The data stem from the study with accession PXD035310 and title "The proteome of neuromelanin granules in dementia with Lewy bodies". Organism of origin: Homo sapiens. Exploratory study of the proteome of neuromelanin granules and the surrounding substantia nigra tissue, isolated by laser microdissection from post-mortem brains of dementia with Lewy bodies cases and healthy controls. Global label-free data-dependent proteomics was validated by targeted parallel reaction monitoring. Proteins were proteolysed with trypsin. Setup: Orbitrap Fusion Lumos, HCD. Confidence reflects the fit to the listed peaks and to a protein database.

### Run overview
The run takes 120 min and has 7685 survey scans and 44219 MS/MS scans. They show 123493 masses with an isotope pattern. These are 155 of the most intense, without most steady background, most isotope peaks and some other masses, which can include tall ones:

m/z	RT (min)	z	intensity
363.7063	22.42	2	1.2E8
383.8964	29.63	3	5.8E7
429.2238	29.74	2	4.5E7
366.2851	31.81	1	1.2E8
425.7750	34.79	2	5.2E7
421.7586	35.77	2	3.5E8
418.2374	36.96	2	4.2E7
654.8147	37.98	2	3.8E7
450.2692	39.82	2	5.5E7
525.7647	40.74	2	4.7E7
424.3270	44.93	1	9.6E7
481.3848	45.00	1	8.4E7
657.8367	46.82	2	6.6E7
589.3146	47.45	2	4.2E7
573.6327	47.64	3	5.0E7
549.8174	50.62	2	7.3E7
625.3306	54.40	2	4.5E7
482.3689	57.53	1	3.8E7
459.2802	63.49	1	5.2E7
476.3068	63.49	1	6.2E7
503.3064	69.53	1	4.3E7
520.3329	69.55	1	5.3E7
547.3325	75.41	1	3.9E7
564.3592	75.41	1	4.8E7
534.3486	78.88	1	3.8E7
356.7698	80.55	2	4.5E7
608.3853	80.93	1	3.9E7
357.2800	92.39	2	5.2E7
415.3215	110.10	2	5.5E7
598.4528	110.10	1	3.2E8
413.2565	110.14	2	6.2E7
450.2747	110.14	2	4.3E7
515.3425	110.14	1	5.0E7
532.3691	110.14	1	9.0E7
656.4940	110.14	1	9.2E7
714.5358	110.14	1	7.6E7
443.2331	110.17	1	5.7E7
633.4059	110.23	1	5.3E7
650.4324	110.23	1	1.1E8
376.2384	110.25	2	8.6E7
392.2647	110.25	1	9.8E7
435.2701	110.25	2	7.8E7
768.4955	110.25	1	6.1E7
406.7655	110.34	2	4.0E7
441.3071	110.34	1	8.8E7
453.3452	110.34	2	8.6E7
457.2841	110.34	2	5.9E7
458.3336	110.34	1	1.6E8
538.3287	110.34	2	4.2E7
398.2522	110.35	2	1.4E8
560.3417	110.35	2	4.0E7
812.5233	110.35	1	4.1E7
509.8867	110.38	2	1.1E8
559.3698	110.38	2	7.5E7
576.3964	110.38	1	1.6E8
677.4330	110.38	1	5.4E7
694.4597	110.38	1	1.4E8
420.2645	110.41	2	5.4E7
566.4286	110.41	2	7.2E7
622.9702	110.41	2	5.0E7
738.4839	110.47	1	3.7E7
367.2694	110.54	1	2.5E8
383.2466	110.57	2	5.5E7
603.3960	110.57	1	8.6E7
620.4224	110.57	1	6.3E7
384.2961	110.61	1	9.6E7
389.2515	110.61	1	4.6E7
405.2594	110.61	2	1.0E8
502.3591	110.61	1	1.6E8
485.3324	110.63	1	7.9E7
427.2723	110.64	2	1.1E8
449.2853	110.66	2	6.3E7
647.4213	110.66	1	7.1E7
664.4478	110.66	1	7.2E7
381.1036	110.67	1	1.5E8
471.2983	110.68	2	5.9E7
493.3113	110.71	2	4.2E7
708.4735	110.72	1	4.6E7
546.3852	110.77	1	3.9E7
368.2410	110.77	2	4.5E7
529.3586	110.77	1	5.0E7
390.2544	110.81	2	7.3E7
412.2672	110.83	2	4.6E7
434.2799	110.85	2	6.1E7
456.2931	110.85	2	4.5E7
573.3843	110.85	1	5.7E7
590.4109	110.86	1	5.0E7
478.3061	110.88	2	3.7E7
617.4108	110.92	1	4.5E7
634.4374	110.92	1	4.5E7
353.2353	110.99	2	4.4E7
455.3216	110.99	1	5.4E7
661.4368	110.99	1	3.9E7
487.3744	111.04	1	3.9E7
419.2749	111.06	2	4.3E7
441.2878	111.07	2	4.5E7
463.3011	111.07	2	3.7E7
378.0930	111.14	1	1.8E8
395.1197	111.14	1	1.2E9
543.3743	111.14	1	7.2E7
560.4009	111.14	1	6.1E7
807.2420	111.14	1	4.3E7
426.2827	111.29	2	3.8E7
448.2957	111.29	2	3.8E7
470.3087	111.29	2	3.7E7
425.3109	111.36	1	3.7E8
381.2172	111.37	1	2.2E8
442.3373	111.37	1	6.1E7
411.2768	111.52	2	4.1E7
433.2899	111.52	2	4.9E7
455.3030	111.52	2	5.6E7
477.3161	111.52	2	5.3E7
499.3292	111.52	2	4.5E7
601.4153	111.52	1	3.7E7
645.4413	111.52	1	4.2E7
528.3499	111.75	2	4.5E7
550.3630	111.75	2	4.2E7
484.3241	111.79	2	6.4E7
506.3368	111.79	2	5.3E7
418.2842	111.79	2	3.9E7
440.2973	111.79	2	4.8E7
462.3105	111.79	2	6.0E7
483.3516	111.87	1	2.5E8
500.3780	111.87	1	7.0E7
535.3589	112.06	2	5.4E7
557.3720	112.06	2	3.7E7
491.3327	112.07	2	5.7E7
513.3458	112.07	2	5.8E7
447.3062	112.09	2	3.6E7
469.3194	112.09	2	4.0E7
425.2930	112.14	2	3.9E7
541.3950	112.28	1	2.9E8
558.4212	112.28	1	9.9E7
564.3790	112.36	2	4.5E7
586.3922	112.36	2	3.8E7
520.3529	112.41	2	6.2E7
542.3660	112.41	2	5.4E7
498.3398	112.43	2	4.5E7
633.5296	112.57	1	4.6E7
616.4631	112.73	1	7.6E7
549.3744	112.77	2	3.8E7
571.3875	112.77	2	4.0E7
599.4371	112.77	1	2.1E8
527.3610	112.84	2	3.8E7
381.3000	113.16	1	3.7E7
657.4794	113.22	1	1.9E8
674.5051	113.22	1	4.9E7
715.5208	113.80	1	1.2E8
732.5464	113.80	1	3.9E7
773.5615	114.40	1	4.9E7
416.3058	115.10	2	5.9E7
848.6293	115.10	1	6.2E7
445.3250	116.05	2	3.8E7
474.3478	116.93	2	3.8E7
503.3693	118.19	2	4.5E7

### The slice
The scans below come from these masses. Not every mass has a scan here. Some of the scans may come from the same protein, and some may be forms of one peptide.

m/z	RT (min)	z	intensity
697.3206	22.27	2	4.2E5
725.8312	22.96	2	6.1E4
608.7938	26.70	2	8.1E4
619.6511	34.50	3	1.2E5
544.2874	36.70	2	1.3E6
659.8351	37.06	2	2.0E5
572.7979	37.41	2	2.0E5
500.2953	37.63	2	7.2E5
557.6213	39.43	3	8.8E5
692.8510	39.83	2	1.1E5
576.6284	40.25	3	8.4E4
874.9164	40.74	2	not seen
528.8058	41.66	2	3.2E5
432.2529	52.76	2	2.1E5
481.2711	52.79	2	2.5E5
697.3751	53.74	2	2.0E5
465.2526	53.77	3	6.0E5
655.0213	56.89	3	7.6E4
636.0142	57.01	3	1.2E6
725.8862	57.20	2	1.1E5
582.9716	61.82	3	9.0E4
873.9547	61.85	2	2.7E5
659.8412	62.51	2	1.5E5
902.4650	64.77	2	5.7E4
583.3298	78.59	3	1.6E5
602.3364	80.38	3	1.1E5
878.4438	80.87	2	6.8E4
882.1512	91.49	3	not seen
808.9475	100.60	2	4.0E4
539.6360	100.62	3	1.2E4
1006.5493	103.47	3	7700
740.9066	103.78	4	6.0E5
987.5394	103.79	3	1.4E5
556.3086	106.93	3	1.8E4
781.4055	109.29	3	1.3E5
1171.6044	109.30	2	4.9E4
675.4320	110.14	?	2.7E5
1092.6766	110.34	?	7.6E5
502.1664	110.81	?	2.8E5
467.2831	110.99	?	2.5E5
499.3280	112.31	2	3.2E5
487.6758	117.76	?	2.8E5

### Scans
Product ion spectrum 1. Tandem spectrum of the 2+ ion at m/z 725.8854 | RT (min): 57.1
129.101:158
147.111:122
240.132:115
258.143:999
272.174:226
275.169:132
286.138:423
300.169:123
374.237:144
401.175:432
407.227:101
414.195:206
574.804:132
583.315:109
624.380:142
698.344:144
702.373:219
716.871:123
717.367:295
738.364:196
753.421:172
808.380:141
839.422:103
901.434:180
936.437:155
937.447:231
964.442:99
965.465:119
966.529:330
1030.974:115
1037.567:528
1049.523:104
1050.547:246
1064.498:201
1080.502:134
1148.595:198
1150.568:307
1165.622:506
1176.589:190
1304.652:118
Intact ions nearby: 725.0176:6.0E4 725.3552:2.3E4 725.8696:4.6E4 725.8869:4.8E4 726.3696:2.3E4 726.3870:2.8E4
Labelled peaks: y1 = 147.111 | y2 = 275.169 | y3 = 374.237 | y5 = 624.380 | y6 = 753.421 | y8 = 966.529 | y9 = 1037.567 | y10 = 1165.622 | y10 2+ = 583.315 | b2 = 286.138 | b3 = 414.195 | b6 = 698.344 | b8 = 964.442 | b10 = 1176.589 | b11 = 1304.652 | y1-H2O = 129.101 | y10-NH3 = 1148.595 | y10-NH3 2+ = 574.804 | a2 = 258.143 | precursor-H2O 2+ = 716.871 | precursor-NH3 2+ = 717.367
Peptide call: (+57.02)-DLQANVEHLVQK (prob. 50%); else D(+57.02)LQANVEHLVQK (prob. 20%); else something unlisted (prob. 30%)
Positional isomers that this scan does not fully resolve.

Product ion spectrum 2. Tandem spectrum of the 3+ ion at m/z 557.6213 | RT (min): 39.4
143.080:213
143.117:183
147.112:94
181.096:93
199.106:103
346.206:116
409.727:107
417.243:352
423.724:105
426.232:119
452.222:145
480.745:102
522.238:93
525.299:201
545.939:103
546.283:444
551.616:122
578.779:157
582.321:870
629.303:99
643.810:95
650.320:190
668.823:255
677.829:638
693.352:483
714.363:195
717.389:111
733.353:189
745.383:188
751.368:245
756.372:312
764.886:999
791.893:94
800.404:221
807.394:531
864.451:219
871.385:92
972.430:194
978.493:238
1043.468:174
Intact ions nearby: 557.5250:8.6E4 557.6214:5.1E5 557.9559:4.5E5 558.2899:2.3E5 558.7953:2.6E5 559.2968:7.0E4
Labelled peaks: y1 = 147.112 | y3 = 346.206 | y4 = 417.243 | y5 = 546.283 | y6 = 693.352 | y7 = 807.394 | y12 2+ = 714.363 | y13 2+ = 764.886 | y14 2+ = 800.404 | b2 = 143.080 | b6 = 650.320 | b7 = 751.368 | b8 = 864.451 | b9 = 978.493 | y13-NH3 2+ = 756.372 | y14-NH3 2+ = 791.893 | b7-H2O = 733.353 | b8-H2O 2+ = 423.724 | b9-H2O 2+ = 480.745 | precursor-H2O 3+ = 551.616
Peptide call: AATSRYTLNFEAAQK (prob. 99%)

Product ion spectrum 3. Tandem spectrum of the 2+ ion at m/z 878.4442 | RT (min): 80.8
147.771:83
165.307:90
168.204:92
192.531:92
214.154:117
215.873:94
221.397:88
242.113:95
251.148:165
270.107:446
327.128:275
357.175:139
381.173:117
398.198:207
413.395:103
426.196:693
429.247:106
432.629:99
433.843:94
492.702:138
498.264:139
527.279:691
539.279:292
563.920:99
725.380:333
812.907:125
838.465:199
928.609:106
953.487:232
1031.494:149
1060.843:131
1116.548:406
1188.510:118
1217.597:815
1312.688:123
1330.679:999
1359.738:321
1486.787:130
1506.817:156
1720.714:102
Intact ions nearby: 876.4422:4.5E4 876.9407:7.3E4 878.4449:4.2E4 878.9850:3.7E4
Labelled peaks: y5 = 527.279 | y7 = 725.380 | y8 = 838.465 | y9 = 953.487 | y10 = 1116.548 | y11 = 1217.597 | y12 = 1330.679 | b2 = 270.107 | b3 = 327.128 | b4 = 426.196 | b5 = 539.279 | b9 = 1031.494 | a2 = 242.113 | a4 = 398.198 | PPGE internal = 381.173
Peptide call: (+57.02)-DPGVITYDLPTPPGEK (prob. 45%); else D(+57.02)PGVITYDLPTPPGEK (prob. 20%); else something unlisted (prob. 35%)
Positional isomers that this scan does not fully resolve.

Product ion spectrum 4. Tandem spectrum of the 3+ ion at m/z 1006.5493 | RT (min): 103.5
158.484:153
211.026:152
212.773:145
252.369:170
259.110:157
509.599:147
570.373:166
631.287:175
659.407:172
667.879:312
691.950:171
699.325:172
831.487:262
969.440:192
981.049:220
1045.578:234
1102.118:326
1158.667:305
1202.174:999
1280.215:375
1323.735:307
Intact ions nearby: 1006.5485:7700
Labelled peaks: y4 = 570.373 | y11 2+ = 667.879 | y14 2+ = 831.487 | y17 2+ = 981.049 | y18 2+ = 1045.578 | y19 2+ = 1102.118 | y20 2+ = 1158.667 | y21 2+ = 1202.174 | y23 2+ = 1280.215 | y24 2+ = 1323.735
Peptide call: EGNASGVSLLEALDTILPPTRPTDK(+57.02)PLR (prob. 35%); else something unlisted (prob. 65%)

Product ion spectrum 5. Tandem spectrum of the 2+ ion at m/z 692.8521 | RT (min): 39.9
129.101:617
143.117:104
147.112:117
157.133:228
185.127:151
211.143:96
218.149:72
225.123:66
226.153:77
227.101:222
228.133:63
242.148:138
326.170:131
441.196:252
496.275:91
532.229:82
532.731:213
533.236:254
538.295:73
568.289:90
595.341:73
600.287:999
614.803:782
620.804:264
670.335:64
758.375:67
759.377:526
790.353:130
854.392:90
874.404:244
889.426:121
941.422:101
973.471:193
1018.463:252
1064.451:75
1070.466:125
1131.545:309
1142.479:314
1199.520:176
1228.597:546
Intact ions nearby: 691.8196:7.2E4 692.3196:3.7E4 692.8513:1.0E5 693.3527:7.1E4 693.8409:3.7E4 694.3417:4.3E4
Labelled peaks: y1 = 147.112 | y2 = 218.149 | y7 = 790.353 | y8 = 889.426 | y9 = 1018.463 | y10 = 1131.545 | y11 = 1228.597 | y11 2+ = 614.803 | b4 = 496.275 | b5 = 595.341 | a1 = 129.101 | a2 = 226.153
Peptide call: (+57.02)-VPLEVQEADEAK (prob. 85%); else something unlisted (prob. 15%)

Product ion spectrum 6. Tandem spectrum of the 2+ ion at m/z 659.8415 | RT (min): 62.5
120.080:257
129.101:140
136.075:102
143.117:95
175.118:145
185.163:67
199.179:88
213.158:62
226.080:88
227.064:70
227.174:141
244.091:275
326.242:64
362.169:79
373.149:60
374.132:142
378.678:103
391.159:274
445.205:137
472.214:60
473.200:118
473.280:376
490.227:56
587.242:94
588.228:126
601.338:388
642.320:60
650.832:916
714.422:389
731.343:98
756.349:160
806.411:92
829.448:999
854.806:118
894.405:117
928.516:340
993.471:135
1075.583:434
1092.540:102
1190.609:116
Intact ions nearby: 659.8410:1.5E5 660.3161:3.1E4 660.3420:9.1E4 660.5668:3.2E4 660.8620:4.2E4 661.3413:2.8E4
Labelled peaks: y1 = 175.118 | y4 = 473.280 | y5 = 601.338 | y6 = 714.422 | y7 = 829.448 | y8 = 928.516 | y9 = 1075.583 | y10 = 1190.609 | b2 = 244.091 | b3 = 391.159 | b4 = 490.227 | b2-H2O = 226.080 | b2-NH3 = 227.064 | b3-H2O = 373.149 | b3-NH3 = 374.132 | b4-H2O = 472.214 | b4-NH3 = 473.200 | b5-H2O = 587.242 | b5-NH3 = 588.228 | precursor-H2O 2+ = 650.832 | DFV internal = 362.169 | immonium F = 120.080
Peptide call: QDFVDLQGQLR (prob. 99%)

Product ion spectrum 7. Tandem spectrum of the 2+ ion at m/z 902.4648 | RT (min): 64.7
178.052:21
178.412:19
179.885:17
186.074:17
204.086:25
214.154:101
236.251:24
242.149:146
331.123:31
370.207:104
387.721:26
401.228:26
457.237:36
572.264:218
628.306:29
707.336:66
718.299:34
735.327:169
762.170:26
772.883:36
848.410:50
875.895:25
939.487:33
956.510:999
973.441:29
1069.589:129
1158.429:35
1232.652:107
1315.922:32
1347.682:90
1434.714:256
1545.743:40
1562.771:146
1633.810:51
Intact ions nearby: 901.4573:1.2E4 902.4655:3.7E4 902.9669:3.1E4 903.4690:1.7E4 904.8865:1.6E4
Labelled peaks: y8 = 956.510 | y9 = 1069.589 | y10 = 1232.652 | y11 = 1347.682 | y12 = 1434.714 | y13 = 1562.771 | y14 = 1633.810 | b2 = 242.149 | b3 = 370.207 | b4 = 457.237 | b5 = 572.264 | b6 = 735.327 | b7 = 848.410 | y8-NH3 = 939.487 | y13-NH3 = 1545.743 | y13-H2O 2+ = 772.883 | b6-NH3 = 718.299 | a2 = 214.154 | a6 = 707.336 | QSD internal = 331.123
Peptide call: (+57.02)-IAQSDYIPTQQDVLR (prob. 75%); else something unlisted (prob. 25%)

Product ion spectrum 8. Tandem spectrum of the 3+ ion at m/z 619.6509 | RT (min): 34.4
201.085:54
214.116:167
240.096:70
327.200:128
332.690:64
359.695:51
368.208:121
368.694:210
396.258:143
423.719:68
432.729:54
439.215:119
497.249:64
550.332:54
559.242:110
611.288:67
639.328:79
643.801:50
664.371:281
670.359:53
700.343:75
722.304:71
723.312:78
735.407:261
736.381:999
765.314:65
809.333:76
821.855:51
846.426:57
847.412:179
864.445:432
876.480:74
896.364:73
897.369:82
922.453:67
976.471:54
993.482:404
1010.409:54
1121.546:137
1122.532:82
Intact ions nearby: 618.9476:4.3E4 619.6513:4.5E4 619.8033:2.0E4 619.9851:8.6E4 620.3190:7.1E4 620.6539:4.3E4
Labelled peaks: y3 = 439.215 | y5 = 639.328 | y6 = 736.381 | y6 2+ = 368.694 | b3 = 396.258 | b5 = 550.332 | b6 = 664.371 | b6 2+ = 332.690 | b7 = 735.407 | b7 2+ = 368.208 | b8 = 864.445 | b8 2+ = 432.729 | b9 2+ = 497.249 | b10 = 1121.546 | y7-H2O = 846.426 | y7-NH3 = 847.412 | b7-NH3 2+ = 359.695 | b8-H2O 2+ = 423.719 | b9-NH3 = 976.471 | AE internal = 201.085
Peptide call: (+57.02)-KPLPGNAEEQPSLYEK (prob. 65%); else something unlisted (prob. 35%)

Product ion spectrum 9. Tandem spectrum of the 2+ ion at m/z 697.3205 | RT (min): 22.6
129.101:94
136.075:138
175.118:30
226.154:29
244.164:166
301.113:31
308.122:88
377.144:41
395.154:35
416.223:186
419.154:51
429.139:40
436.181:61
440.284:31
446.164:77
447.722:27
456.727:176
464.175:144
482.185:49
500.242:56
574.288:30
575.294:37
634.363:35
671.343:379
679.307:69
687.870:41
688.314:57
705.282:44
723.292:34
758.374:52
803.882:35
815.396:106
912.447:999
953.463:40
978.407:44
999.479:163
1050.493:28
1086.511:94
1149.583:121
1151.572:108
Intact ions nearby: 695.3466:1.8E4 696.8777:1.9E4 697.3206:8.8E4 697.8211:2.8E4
Labelled peaks: y1 = 175.118 | y4 = 416.223 | y6 = 574.288 | y7 = 671.343 | y8 = 758.374 | y9 = 815.396 | y10 = 912.447 | y10 2+ = 456.727 | y11 = 999.479 | y11 2+ = 500.242 | y12 = 1086.511 | b3 = 308.122 | b4 = 395.154 | b5 = 482.185 | b8 = 723.292 | b11 = 978.407 | y10-H2O 2+ = 447.722 | b4-H2O = 377.144 | b5-H2O = 464.175 | b8-H2O = 705.282 | precursor-H2O 2+ = 688.314 | immonium Y = 136.075
Peptide call: SGYSSPGSPGTPGSR (prob. 99%)

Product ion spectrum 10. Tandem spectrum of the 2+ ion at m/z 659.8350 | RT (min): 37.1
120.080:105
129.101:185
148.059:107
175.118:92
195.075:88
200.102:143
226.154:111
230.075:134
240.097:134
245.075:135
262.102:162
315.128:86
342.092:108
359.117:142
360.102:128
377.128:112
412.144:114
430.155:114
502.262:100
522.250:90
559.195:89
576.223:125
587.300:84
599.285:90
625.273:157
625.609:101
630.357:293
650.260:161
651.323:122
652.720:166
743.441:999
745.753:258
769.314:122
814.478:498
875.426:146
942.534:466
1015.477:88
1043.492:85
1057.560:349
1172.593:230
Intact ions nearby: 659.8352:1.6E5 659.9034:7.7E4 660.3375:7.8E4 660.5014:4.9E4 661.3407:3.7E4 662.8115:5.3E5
Labelled peaks: y1 = 148.059 | y2 = 262.102 | y3 = 377.128 | y5 = 576.223 | b2 = 226.154 | b5 = 630.357 | b6 = 743.441 | b7 = 814.478 | b8 = 942.534 | b9 = 1057.560 | y2-NH3 = 245.075 | y3-H2O = 359.117 | y3-NH3 = 360.102 | y5-NH3 = 559.195 | precursor-NH3 2+ = 651.323 | AQ internal = 200.102 | DN internal = 230.075 | AQD internal = 315.128 | PYQL internal = 502.262
Peptide call: KPYQLIAQDNE (prob. 99%)

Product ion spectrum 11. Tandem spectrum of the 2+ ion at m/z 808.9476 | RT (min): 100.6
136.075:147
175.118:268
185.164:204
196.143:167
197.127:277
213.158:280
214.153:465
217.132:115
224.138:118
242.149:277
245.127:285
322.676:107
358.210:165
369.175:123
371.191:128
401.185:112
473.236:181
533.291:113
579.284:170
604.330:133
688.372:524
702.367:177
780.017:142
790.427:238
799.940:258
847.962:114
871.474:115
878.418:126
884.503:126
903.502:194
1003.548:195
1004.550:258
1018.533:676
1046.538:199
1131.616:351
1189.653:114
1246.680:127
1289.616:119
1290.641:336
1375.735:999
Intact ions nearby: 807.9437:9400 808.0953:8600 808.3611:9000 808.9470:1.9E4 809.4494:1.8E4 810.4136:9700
Labelled peaks: y5 = 533.291 | y6 = 604.330 | y8 = 790.427 | y9 = 903.502 | y10 = 1018.533 | y11 = 1131.616 | y13 = 1375.735 | y13 2+ = 688.372 | b2 = 242.149 | b2-H2O = 224.138 | a2 = 214.153 | precursor-H2O 2+ = 799.940 | PF-CO internal = 217.132 | PF internal = 245.127 | LPF internal = 358.210 | PFID internal = 473.236
Peptide call: QLPFIDISVAVATDK (prob. 99%)

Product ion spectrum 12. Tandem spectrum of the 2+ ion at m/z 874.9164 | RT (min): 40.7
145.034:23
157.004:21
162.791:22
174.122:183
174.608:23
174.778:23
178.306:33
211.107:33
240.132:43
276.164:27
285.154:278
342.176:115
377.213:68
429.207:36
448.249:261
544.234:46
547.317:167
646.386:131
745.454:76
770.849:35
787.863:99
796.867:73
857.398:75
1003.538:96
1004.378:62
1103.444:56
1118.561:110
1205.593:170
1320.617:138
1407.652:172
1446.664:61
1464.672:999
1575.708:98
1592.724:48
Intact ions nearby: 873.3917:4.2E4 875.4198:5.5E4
Labelled peaks: y2 = 276.164 | y3 = 377.213 | y4 = 448.249 | y5 = 547.317 | y6 = 646.386 | y7 = 745.454 | y9 = 1003.538 | y10 = 1118.561 | y11 = 1205.593 | y12 = 1320.617 | y13 = 1407.652 | y14 = 1464.672 | y15 = 1592.724 | y15 2+ = 796.867 | b2 = 285.154 | b3 = 342.176 | b4 = 429.207 | b5 = 544.234 | b9 = 1004.378 | b10 = 1103.444 | y14-H2O = 1446.664 | y15-NH3 = 1575.708 | y15-H2O 2+ = 787.863
Peptide call: (+57.02)-VQGSDSDEEVVVATTR (prob. 50%); else something unlisted (prob. 50%)

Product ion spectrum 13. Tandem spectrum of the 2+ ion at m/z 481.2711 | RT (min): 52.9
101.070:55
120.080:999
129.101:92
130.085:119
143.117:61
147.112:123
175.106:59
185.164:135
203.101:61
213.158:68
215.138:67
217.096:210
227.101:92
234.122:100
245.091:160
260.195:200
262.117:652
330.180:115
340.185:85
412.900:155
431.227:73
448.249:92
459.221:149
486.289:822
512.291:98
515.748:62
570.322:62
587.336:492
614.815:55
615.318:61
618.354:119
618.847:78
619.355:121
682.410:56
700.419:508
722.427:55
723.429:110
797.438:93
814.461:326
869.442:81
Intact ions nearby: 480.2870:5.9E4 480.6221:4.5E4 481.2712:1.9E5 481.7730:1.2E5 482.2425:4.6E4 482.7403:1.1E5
Labelled peaks: y1 = 147.112 | y2 = 260.195 | y4 = 486.289 | y5 = 587.336 | y6 = 700.419 | y7 = 814.461 | b2 = 262.117 | y1-H2O = 129.101 | y1-NH3 = 130.085 | y6-H2O = 682.410 | y7-NH3 = 797.438 | b2-NH3 = 245.091 | b4-NH3 = 459.221 | a2 = 234.122 | IT internal = 215.138 | PE internal = 227.101 | PEI internal = 340.185 | immonium F = 120.080
Peptide call: FNITPEIK (prob. 99%)

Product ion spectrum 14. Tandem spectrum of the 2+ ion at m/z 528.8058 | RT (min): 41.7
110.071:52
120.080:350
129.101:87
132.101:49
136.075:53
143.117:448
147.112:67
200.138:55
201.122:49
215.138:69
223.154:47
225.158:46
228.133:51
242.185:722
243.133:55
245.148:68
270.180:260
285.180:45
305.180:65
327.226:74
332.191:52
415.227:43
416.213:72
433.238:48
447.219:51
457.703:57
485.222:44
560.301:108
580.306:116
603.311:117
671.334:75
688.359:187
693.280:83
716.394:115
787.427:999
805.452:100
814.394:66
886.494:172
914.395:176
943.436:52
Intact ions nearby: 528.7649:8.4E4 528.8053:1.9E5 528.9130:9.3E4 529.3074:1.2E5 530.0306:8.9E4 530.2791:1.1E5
Labelled peaks: y1 = 147.112 | y3 = 332.191 | y4 = 447.219 | y5 = 560.301 | y6 = 688.359 | y7 = 787.427 | y8 = 886.494 | b2 = 270.180 | y1-H2O = 129.101 | y2-H2O = 200.138 | y2-NH3 = 201.122 | y6-NH3 = 671.334 | a1 = 143.117 | a2 = 242.185 | VQ internal = 228.133
Peptide call: (+57.02)-LVVQIDNAK (prob. 85%); else something unlisted (prob. 15%)

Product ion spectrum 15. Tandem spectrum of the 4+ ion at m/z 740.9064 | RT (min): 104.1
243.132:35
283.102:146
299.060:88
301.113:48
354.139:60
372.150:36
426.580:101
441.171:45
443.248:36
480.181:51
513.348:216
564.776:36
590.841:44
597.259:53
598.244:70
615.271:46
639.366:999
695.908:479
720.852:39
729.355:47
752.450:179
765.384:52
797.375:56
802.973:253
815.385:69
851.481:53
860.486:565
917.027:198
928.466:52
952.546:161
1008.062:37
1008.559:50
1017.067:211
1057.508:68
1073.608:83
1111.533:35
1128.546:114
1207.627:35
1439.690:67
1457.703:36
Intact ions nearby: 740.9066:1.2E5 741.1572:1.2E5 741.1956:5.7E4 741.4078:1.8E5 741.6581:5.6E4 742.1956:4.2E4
Labelled peaks: y4 = 513.348 | y10 2+ = 590.841 | y11 2+ = 639.366 | y11 3+ = 426.580 | y12 2+ = 695.908 | y13 2+ = 752.450 | y14 2+ = 802.973 | y15 2+ = 860.486 | y16 2+ = 917.027 | y17 2+ = 952.546 | y18 2+ = 1017.067 | y19 2+ = 1073.608 | b3 = 301.113 | b4 = 372.150 | b7 = 615.271 | b9 = 815.385 | b10 = 928.466 | b11 = 1057.508 | b12 = 1128.546 | b15 = 1457.703 | y15-H2O 2+ = 851.481 | y18-H2O 2+ = 1008.062 | y18-NH3 2+ = 1008.559 | b3-H2O = 283.102 | b4-H2O = 354.139 | b5-H2O = 441.171 | b7-H2O = 597.259 | b7-NH3 = 598.244 | b9-H2O = 797.375 | b15-H2O = 1439.690 | LE internal = 243.132 | SLLE internal = 443.248
Peptide call: EGNASGVSLLEALDTILPPTRPTDKPLR (prob. 99%)

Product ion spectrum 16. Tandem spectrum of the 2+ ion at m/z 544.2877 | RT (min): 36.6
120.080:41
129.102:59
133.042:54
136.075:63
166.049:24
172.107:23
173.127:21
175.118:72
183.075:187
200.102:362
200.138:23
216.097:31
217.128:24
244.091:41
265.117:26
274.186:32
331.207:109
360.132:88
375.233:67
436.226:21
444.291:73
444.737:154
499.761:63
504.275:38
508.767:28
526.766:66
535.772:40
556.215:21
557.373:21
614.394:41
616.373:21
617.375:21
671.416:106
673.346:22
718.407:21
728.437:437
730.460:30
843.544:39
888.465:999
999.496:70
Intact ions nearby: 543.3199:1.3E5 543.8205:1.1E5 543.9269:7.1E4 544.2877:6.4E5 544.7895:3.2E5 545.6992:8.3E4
Labelled peaks: y1 = 175.118 | y2 = 274.186 | y3 = 331.207 | y4 = 444.291 | y5 = 557.373 | y6 = 614.394 | y7 = 671.416 | y8 = 728.437 | y9 = 888.465 | y9 2+ = 444.737 | y10 2+ = 508.767 | b2 = 200.102 | b3 = 360.132 | y9-NH3 2+ = 436.226 | y10-NH3 = 999.496 | b2-NH3 = 183.075 | a2 = 172.107 | precursor-NH3 2+ = 535.772 | immonium C(cam) = 133.042
Peptide call: AQC(+57.02)GGGLLGVR (prob. 99%)

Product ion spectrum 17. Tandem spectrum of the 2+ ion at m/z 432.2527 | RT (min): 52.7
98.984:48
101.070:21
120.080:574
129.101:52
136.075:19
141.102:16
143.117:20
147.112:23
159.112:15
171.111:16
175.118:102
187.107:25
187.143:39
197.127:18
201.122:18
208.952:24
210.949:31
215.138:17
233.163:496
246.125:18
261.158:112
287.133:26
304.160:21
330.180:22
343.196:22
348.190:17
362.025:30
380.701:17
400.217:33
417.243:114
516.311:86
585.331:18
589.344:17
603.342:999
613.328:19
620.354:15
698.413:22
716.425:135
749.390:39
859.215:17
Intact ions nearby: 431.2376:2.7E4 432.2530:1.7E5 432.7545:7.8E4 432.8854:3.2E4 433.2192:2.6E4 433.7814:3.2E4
Labelled peaks: y1 = 175.118 | y2 = 304.160 | y3 = 417.243 | y4 = 516.311 | y5 = 603.342 | y6 = 716.425 | b2 = 261.158 | b3 = 348.190 | y2-NH3 = 287.133 | y3-NH3 = 400.217 | y5-H2O = 585.331 | y6-H2O = 698.413 | b3-H2O = 330.180 | a2 = 233.163 | SV-CO internal = 159.112 | SV internal = 187.107 | LS internal = 201.122 | immonium F = 120.080
Peptide call: FLSVLER (prob. 99%)

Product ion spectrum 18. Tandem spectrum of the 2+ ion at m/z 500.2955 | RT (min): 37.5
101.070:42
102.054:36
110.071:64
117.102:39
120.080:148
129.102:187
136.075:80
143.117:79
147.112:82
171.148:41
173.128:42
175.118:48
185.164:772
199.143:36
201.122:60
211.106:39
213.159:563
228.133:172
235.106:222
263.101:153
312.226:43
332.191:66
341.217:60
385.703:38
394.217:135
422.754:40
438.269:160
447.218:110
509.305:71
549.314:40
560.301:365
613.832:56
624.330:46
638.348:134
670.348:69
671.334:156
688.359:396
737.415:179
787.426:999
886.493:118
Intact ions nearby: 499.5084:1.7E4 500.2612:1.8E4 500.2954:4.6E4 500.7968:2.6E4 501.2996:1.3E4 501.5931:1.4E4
Relative to scan 14, this peptide measures about 57.02 Da lighter. Shared peaks include that scan's y1, y3, y4, y5, y6, y7 and y8. Shifted by that mass: that scan's b2 to 213.159.
Labelled peaks: y1 = 147.112 | y3 = 332.191 | y4 = 447.218 | y5 = 560.301 | y6 = 688.359 | y7 = 787.426 | y7 2+ = 394.217 | y8 = 886.493 | b2 = 213.159 | b3 = 312.226 | y1-H2O = 129.102 | y2-NH3 = 201.122 | y6-H2O = 670.348 | y6-NH3 = 671.334 | y7-NH3 2+ = 385.703 | a2 = 185.164 | VV-CO internal = 171.148 | VV internal = 199.143 | VQ internal = 228.133 | VQI internal = 341.217 | immonium Q = 101.070
Peptide call: LVVQIDNAK (prob. 99%)

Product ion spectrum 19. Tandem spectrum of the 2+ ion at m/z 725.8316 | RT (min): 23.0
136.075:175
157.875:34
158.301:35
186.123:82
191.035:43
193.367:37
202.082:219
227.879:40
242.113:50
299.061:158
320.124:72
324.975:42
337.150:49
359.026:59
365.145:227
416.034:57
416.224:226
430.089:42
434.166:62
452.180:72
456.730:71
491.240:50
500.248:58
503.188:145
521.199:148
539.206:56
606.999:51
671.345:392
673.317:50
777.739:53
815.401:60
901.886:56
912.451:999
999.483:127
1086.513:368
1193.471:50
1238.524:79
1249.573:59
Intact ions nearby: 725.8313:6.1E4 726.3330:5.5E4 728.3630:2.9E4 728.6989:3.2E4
Relative to scan 9, this peptide measures about 57.02 Da heavier. The peaks in common include scan 9's y4, y7, y9, y10, y10 2+, y11, y11 2+ and y12. Moved by the same mass: that scan's b3 to 365.145, b4 to 452.180, b5 to 539.206.
Labelled peaks: y4 = 416.224 | y7 = 671.345 | y9 = 815.401 | y10 = 912.451 | y10 2+ = 456.730 | y11 = 999.483 | y11 2+ = 500.248 | y12 = 1086.513 | y13 = 1249.573 | b2 = 202.082 | b3 = 365.145 | b4 = 452.180 | b5 = 539.206 | y11-H2O 2+ = 491.240 | b4-H2O = 434.166 | b5-H2O = 521.199 | a3 = 337.150 | SPG internal = 242.113 | immonium Y = 136.075
Peptide call: (+57.02)-SGYSSPGSPGTPGSR (prob. 70%); else something unlisted (prob. 30%)

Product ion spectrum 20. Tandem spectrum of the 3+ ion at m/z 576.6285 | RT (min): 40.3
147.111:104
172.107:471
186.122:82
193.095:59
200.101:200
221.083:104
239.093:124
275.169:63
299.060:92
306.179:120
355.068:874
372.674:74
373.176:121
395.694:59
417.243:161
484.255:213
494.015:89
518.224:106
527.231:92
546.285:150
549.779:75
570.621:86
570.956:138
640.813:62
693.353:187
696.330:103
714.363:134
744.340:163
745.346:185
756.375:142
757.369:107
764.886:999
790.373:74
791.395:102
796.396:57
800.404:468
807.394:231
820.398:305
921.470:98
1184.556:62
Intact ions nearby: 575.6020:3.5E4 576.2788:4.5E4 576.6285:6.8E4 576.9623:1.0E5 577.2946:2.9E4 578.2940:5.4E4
Against scan 2, this peptide measures about 57.02 Da heavier. Recurring here: that scan's y1, y4, y5, y6, y7, y12 2+, y13 2+ and y14 2+. Shifted by that mass: that scan's b2 to 200.101, b8 to 921.470.
Labelled peaks: y1 = 147.111 | y2 = 275.169 | y4 = 417.243 | y5 = 546.285 | y6 = 693.353 | y7 = 807.394 | y12 2+ = 714.363 | y13 2+ = 764.886 | y14 2+ = 800.404 | b2 = 200.101 | b8 = 921.470 | y13-NH3 2+ = 756.375 | b7-H2O = 790.373 | b7-H2O 2+ = 395.694 | a2 = 172.107 | precursor-H2O 3+ = 570.621 | precursor-H2O 3+ iso1 = 570.956
Peptide call: (+57.02)-AATSRYTLNFEAAQK (prob. 85%); else something unlisted (prob. 15%)

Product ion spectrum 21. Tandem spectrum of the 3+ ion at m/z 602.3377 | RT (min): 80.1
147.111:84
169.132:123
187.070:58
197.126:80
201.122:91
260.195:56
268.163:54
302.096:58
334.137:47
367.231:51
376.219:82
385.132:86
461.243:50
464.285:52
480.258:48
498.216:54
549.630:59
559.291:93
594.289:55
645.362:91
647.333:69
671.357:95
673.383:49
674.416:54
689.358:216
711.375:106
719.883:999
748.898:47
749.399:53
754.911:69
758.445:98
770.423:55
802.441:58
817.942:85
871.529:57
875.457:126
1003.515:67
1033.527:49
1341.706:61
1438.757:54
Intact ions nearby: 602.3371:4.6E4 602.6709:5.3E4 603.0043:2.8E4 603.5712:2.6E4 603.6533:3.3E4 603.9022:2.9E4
Labelled peaks: y1 = 147.111 | y2 = 260.195 | y7 = 875.457 | y8 = 1003.515 | y11 = 1341.706 | y11 2+ = 671.357 | y12 = 1438.757 | y12 2+ = 719.883 | y12 3+ = 480.258 | y14 2+ = 817.942 | b2 = 268.163 | b3 = 367.231 | b4 = 464.285 | b6 = 674.416 | y12-NH3 2+ = 711.375 | PV-CO internal = 169.132 | PV internal = 197.126 | SL internal = 201.122
Peptide call: (+57.02)-LPVPPLQQSLDHYLK (prob. 85%); else something unlisted (prob. 15%)

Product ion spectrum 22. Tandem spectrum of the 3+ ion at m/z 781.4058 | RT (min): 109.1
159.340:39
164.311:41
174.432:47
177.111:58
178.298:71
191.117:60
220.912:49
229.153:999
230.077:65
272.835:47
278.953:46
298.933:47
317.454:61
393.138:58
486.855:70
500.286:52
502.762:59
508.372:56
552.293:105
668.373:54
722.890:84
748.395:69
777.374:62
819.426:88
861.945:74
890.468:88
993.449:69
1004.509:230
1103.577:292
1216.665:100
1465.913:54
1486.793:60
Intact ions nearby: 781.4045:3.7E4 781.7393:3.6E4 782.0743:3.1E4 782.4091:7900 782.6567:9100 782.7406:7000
Labelled peaks: y2 = 229.153 | b7 = 748.395 | b8 = 819.426 | b9 = 890.468 | b11 = 1004.509 | b11 2+ = 502.762 | b12 = 1103.577 | b12 2+ = 552.293 | b13 = 1216.665 | b15 2+ = 722.890 | DN internal = 230.077 | DNY internal = 393.138
Peptide call: TPHLDALAAGGVLLDNYYTQPL (prob. 90%)

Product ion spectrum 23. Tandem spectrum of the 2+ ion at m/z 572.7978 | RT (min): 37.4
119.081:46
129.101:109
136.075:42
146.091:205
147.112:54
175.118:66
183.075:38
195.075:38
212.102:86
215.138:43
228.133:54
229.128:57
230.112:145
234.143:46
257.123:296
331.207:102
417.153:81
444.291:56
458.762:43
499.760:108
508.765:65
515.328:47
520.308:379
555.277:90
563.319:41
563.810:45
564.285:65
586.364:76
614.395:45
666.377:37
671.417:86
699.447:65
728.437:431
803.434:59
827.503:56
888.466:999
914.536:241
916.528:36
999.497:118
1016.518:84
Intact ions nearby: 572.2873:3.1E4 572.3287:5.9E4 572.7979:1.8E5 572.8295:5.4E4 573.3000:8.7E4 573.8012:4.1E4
Relative to scan 16, the neutral mass is about 57.02 Da heavier. Recurring here: scan 16's y1, y3, y4, y6, y7, y8, y9 and y10 2+. Moved by the same mass: scan 16's b2 to 257.123, b3 to 417.153.
Labelled peaks: y1 = 175.118 | y3 = 331.207 | y4 = 444.291 | y6 = 614.395 | y7 = 671.417 | y8 = 728.437 | y9 = 888.466 | y10 = 1016.518 | y10 2+ = 508.765 | b2 = 257.123 | b3 = 417.153 | y10-NH3 = 999.497 | a2 = 229.128 | precursor-NH3 2+ = 564.285 | GGL internal = 228.133
Peptide call: (+57.02)-AQC(+57.02)GGGLLGVR (prob. 90%)

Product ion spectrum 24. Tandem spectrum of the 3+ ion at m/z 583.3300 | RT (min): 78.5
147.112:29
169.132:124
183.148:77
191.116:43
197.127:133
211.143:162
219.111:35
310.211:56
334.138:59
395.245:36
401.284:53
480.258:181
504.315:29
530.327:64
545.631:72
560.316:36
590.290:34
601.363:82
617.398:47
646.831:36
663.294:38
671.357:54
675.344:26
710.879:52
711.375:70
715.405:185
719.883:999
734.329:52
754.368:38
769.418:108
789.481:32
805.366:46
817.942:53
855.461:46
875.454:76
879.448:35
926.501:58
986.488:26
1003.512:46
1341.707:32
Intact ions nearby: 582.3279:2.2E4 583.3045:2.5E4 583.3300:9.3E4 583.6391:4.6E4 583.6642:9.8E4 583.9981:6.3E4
Against scan 21, the neutral mass is about 57.02 Da lighter. Shared peaks include that scan's y1, y7, y8, y11, y11 2+, y12 2+, y12 3+ and y14 2+. Shifted by that mass: that scan's b2 to 211.143, b3 to 310.211, b6 to 617.398.
Labelled peaks: y1 = 147.112 | y4 = 560.316 | y5 = 675.344 | y7 = 875.454 | y8 = 1003.512 | y11 = 1341.707 | y11 2+ = 671.357 | y12 2+ = 719.883 | y12 3+ = 480.258 | y13 2+ = 769.418 | y14 2+ = 817.942 | y14 3+ = 545.631 | b2 = 211.143 | b3 = 310.211 | b5 = 504.315 | b6 = 617.398 | y8-NH3 = 986.488 | y12-H2O 2+ = 710.879 | y12-NH3 2+ = 711.375 | a2 = 183.148 | PV-CO internal = 169.132 | PV internal = 197.127
Peptide call: LPVPPLQQSLDHYLK (prob. 99%)

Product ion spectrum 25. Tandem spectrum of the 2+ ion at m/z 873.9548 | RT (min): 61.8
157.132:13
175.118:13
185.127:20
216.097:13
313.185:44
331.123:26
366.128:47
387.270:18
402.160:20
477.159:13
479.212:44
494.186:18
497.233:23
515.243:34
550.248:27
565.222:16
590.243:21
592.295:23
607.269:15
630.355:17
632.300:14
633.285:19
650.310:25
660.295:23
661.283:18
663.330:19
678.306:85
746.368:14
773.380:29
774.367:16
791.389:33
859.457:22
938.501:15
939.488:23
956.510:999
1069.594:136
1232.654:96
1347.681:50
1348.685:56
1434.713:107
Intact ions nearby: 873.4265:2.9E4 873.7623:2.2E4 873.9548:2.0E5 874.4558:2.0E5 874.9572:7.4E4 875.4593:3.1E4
Labelled peaks: y1 = 175.118 | y3 = 387.270 | y5 = 630.355 | y7 = 859.457 | y8 = 956.510 | y9 = 1069.594 | y10 = 1232.654 | y11 = 1347.681 | y12 = 1434.713 | b2 = 185.127 | b3 = 313.185 | b5 = 515.243 | b6 = 678.306 | b7 = 791.389 | y8-H2O = 938.501 | y8-NH3 = 939.488 | b5-H2O = 497.233 | b6-H2O = 660.295 | b6-NH3 = 661.283 | b7-H2O = 773.380 | b7-NH3 = 774.367 | a2 = 157.132 | a6 = 650.310 | QS internal = 216.097 | QSD internal = 331.123 | SDY internal = 366.128 | AQSD internal = 402.160 | SDYI internal = 479.212 | QSDY internal = 494.186 | y11 iso1 = 1348.685
Peptide call: IAQSDYIPTQQDVLR (prob. 99%)

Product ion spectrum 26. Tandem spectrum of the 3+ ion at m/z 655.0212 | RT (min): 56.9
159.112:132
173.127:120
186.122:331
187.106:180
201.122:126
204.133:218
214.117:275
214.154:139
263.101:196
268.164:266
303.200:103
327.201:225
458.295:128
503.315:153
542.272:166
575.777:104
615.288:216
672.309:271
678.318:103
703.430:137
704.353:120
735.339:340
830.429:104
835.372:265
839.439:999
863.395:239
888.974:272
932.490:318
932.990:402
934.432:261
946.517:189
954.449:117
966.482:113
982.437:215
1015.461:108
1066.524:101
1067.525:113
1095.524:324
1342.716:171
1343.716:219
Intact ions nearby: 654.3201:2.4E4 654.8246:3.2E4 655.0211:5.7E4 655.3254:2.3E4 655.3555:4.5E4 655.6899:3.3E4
Labelled peaks: no assignments
Peptide call: not identified

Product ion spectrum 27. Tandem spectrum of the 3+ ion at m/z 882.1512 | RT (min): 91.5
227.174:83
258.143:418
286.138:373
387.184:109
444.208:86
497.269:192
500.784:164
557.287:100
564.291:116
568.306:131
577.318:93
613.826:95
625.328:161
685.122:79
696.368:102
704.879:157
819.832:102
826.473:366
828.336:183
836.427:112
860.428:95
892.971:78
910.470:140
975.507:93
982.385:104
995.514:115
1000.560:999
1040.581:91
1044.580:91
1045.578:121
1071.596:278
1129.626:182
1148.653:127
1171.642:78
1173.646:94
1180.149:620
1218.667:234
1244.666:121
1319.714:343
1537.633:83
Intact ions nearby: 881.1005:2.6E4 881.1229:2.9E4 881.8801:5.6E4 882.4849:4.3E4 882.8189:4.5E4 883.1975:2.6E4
Labelled peaks: y5 = 577.318 | y9 = 1000.560 | y9 2+ = 500.784 | y10 = 1071.596 | y11 = 1218.667 | y12 = 1319.714 | y19 2+ = 1044.580 | y21 2+ = 1129.626 | y22 2+ = 1180.149 | y23 2+ = 1244.666 | b2 = 286.138 | b3 = 387.184 | b4 = 444.208 | b5 = 557.287 | b7 = 826.473 | b10 2+ = 564.291 | b11 2+ = 613.826 | y22-NH3 2+ = 1171.642 | b13-H2O 2+ = 704.879 | a2 = 258.143 | IL internal = 227.174
Peptide call: (+57.02)-VETGILRPGM(+15.99)VVTFAPVNITTEVK (prob. 50%); else (+57.02)-VETGILRP(+15.99)GMVVTFAPVNITTEVK (prob. 40%); else something unlisted (prob. 10%)
Positional isomers that this scan does not fully resolve.

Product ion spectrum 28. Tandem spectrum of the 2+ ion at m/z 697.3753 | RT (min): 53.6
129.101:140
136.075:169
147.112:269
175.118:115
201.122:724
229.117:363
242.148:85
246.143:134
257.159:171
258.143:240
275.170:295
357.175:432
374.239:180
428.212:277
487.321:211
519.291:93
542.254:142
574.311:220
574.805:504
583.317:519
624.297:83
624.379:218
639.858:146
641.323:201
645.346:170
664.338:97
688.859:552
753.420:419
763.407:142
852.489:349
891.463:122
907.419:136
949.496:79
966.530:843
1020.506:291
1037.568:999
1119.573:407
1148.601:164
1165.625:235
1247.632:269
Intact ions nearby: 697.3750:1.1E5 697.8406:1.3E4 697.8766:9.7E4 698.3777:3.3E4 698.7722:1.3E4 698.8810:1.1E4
Labelled peaks: y1 = 147.112 | y2 = 275.170 | y3 = 374.239 | y4 = 487.321 | y5 = 624.379 | y6 = 753.420 | y7 = 852.489 | y8 = 966.530 | y9 = 1037.568 | y9 2+ = 519.291 | y10 = 1165.625 | y10 2+ = 583.317 | y11 2+ = 639.858 | b2 = 229.117 | b3 = 357.175 | b4 = 428.212 | b5 = 542.254 | b6 = 641.323 | b8 = 907.419 | b9 = 1020.506 | b10 = 1119.573 | b11 = 1247.632 | y1-H2O = 129.101 | y2-H2O = 257.159 | y2-NH3 = 258.143 | y8-NH3 = 949.496 | y10-NH3 = 1148.601 | y10-H2O 2+ = 574.311 | y10-NH3 2+ = 574.805 | b6-NH3 = 624.297 | a2 = 201.122 | precursor-NH3 2+ = 688.859 | LQ internal = 242.148
Peptide call: DLQANVEHLVQK (prob. 99%)

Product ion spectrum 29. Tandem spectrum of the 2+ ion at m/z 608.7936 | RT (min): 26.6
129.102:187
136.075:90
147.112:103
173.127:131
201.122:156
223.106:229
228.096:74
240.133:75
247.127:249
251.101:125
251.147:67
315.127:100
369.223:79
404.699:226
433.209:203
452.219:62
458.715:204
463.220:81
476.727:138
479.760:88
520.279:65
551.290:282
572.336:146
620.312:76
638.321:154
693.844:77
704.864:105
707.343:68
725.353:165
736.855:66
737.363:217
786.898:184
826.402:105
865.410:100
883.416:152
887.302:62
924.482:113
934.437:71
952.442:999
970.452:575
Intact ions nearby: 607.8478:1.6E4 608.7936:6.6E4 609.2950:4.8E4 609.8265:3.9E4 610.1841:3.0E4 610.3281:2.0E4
Labelled peaks: y2 = 247.127 | b2 = 251.147 | b4 = 452.219 | b5 = 551.290 | b6 = 638.321 | b7 = 725.353 | b8 = 826.402 | b9 = 883.416 | b10 = 970.452 | b6-H2O = 620.312 | b7-H2O = 707.343 | b8-H2O 2+ = 404.699 | b9-H2O = 865.410 | b9-H2O 2+ = 433.209 | b10-H2O = 952.442 | b10-H2O 2+ = 476.727 | LS-CO internal = 173.127 | LS internal = 201.122
Peptide call: HLSNVSSTGSID (prob. 99%)

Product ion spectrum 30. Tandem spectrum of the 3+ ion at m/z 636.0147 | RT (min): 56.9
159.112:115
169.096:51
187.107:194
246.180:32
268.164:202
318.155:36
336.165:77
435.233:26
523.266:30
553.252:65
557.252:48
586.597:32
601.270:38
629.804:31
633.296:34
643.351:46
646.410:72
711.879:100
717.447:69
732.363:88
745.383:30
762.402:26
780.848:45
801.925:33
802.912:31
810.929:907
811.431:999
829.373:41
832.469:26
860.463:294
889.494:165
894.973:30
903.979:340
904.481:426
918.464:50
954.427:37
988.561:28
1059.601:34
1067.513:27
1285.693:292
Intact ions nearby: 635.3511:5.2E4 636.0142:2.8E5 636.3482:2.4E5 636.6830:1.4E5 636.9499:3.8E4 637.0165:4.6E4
Labelled peaks: y2 = 246.180 | y6 = 646.410 | y7 = 717.447 | y8 = 832.469 | y9 = 889.494 | y10 = 988.561 | y11 = 1059.601 | y13 = 1285.693 | y13 2+ = 643.351 | y14 2+ = 711.879 | y15 2+ = 762.402 | y16 2+ = 810.929 | y17 2+ = 860.463 | y18 2+ = 903.979 | b2 = 187.107 | b9 = 918.464 | y16-H2O 2+ = 801.925 | y18-H2O 2+ = 894.973 | b2-H2O = 169.096 | b3-H2O = 268.164 | a2 = 159.112 | PTH-H2O internal = 318.155 | PTH internal = 336.165 | VPTH internal = 435.233 | PTHPEA internal = 633.296 | y16 2+ iso1 = 811.431 | y18 2+ iso1 = 904.481
Peptide call: VSVPTHPEAVGDASLTVVK (prob. 99%)

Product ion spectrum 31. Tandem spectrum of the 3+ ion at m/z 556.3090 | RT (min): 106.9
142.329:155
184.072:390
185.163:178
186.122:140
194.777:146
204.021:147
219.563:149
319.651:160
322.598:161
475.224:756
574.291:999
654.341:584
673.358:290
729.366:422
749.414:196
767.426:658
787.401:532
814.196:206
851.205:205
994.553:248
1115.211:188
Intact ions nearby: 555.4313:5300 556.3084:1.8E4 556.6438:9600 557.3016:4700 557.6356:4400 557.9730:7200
Labelled peaks: y4 = 475.224 | y5 = 574.291 | y6 = 673.358 | y7 = 787.401 | b6 = 654.341 | b7 = 767.426 | b9 = 994.553 | b7-H2O = 749.414
Peptide call: (+27.99)-TPDLKALLNVVDNAR (prob. 25%); else T(+27.99)PDLKALLNVVDNAR (prob. 5%); else TPDLK(+27.99)ALLNVVDNAR (prob. 5%); else something unlisted (prob. 65%)
Positional isomers that this scan does not fully resolve.

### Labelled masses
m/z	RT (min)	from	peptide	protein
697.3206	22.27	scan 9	SGYSSPGSPGTPGSR	MAPT
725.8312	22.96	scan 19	(+57.02)-SGYSSPGSPGTPGSR (uncertain)	MAPT, if the peptide is right
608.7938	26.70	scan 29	HLSNVSSTGSID	MAPT
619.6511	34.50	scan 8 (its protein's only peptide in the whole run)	(+57.02)-KPLPGNAEEQPSLYEK (uncertain)	TMEM35A, if the peptide is right (rests on one peptide)
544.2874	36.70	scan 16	AQC(+57.02)GGGLLGVR	VCAN
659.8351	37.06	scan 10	KPYQLIAQDNE	SLC1A3
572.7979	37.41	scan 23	(+57.02)-AQC(+57.02)GGGLLGVR	VCAN
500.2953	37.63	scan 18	LVVQIDNAK	-
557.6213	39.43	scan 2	AATSRYTLNFEAAQK	VCAN
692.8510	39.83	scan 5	(+57.02)-VPLEVQEADEAK	VARS1
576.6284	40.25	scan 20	(+57.02)-AATSRYTLNFEAAQK	VCAN
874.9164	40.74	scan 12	(+57.02)-VQGSDSDEEVVVATTR (uncertain)	VARS1, if the peptide is right
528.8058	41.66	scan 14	(+57.02)-LVVQIDNAK	-
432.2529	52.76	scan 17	FLSVLER	EPHX1
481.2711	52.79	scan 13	FNITPEIK	CRAT
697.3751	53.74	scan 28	DLQANVEHLVQK	PFKM
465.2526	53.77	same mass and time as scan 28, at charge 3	DLQANVEHLVQK	PFKM
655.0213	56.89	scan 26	unlabelled	-
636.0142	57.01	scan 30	VSVPTHPEAVGDASLTVVK	VCAN
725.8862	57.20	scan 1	(+57.02)-DLQANVEHLVQK (only a guess)	PFKM, if the peptide is right
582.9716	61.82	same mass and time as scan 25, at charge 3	IAQSDYIPTQQDVLR	GNAI2
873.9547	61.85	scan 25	IAQSDYIPTQQDVLR	GNAI2
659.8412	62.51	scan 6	QDFVDLQGQLR	CRAT
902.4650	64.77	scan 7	(+57.02)-IAQSDYIPTQQDVLR (uncertain)	GNAI2, if the peptide is right
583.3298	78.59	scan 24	LPVPPLQQSLDHYLK	CRAT
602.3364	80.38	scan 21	(+57.02)-LPVPPLQQSLDHYLK	CRAT
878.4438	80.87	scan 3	(+57.02)-DPGVITYDLPTPPGEK (only a guess)	VARS1, if the peptide is right
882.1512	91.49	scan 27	(+57.02)-VETGILRPGM(+15.99)VVTFAPVNITTEVK (site uncertain)	EEF1A2
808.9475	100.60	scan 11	QLPFIDISVAVATDK	PDHX
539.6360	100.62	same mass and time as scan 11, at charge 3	QLPFIDISVAVATDK	PDHX
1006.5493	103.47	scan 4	EGNASGVSLLEALDTILPPTRPTDK(+57.02)PLR (only a guess)	EEF1A2, if the peptide is right
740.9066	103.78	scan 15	EGNASGVSLLEALDTILPPTRPTDKPLR	EEF1A2
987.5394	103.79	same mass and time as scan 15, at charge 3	EGNASGVSLLEALDTILPPTRPTDKPLR	EEF1A2
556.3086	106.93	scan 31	(+27.99)-TPDLKALLNVVDNAR (only a guess)	PLD3, if the peptide is right
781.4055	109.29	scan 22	TPHLDALAAGGVLLDNYYTQPL	ARSB
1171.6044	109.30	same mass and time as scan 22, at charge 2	TPHLDALAAGGVLLDNYYTQPL	ARSB
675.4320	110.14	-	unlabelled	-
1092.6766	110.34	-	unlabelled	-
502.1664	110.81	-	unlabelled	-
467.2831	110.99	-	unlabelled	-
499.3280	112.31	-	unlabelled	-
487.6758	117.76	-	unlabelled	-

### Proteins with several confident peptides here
- Scans 2, 16, 20, 23 and 30: 3 peptides of Versican core protein (VCAN, P13611). These scans cover residues 101-119, 156-170 and 313-323 of its 3396 residues.
- Scans 6, 13, 21 and 24: 3 peptides of Carnitine O-acetyltransferase (CRAT, P43155). These scans cover residues 38-52, 127-137 and 383-390 of its 626 residues.
- Scans 9 and 29: 2 peptides of Microtubule-associated protein tau (MAPT, P10636). These scans cover residues 512-526 and 724-735 of its 758 residues. Scan 19 may belong here too.
- Scans 15 and 27: 2 peptides of Elongation factor 1-alpha 2 (EEF1A2, Q05639). These scans cover residues 220-247 and 267-290 of its 463 residues. Scan 4 may belong here too.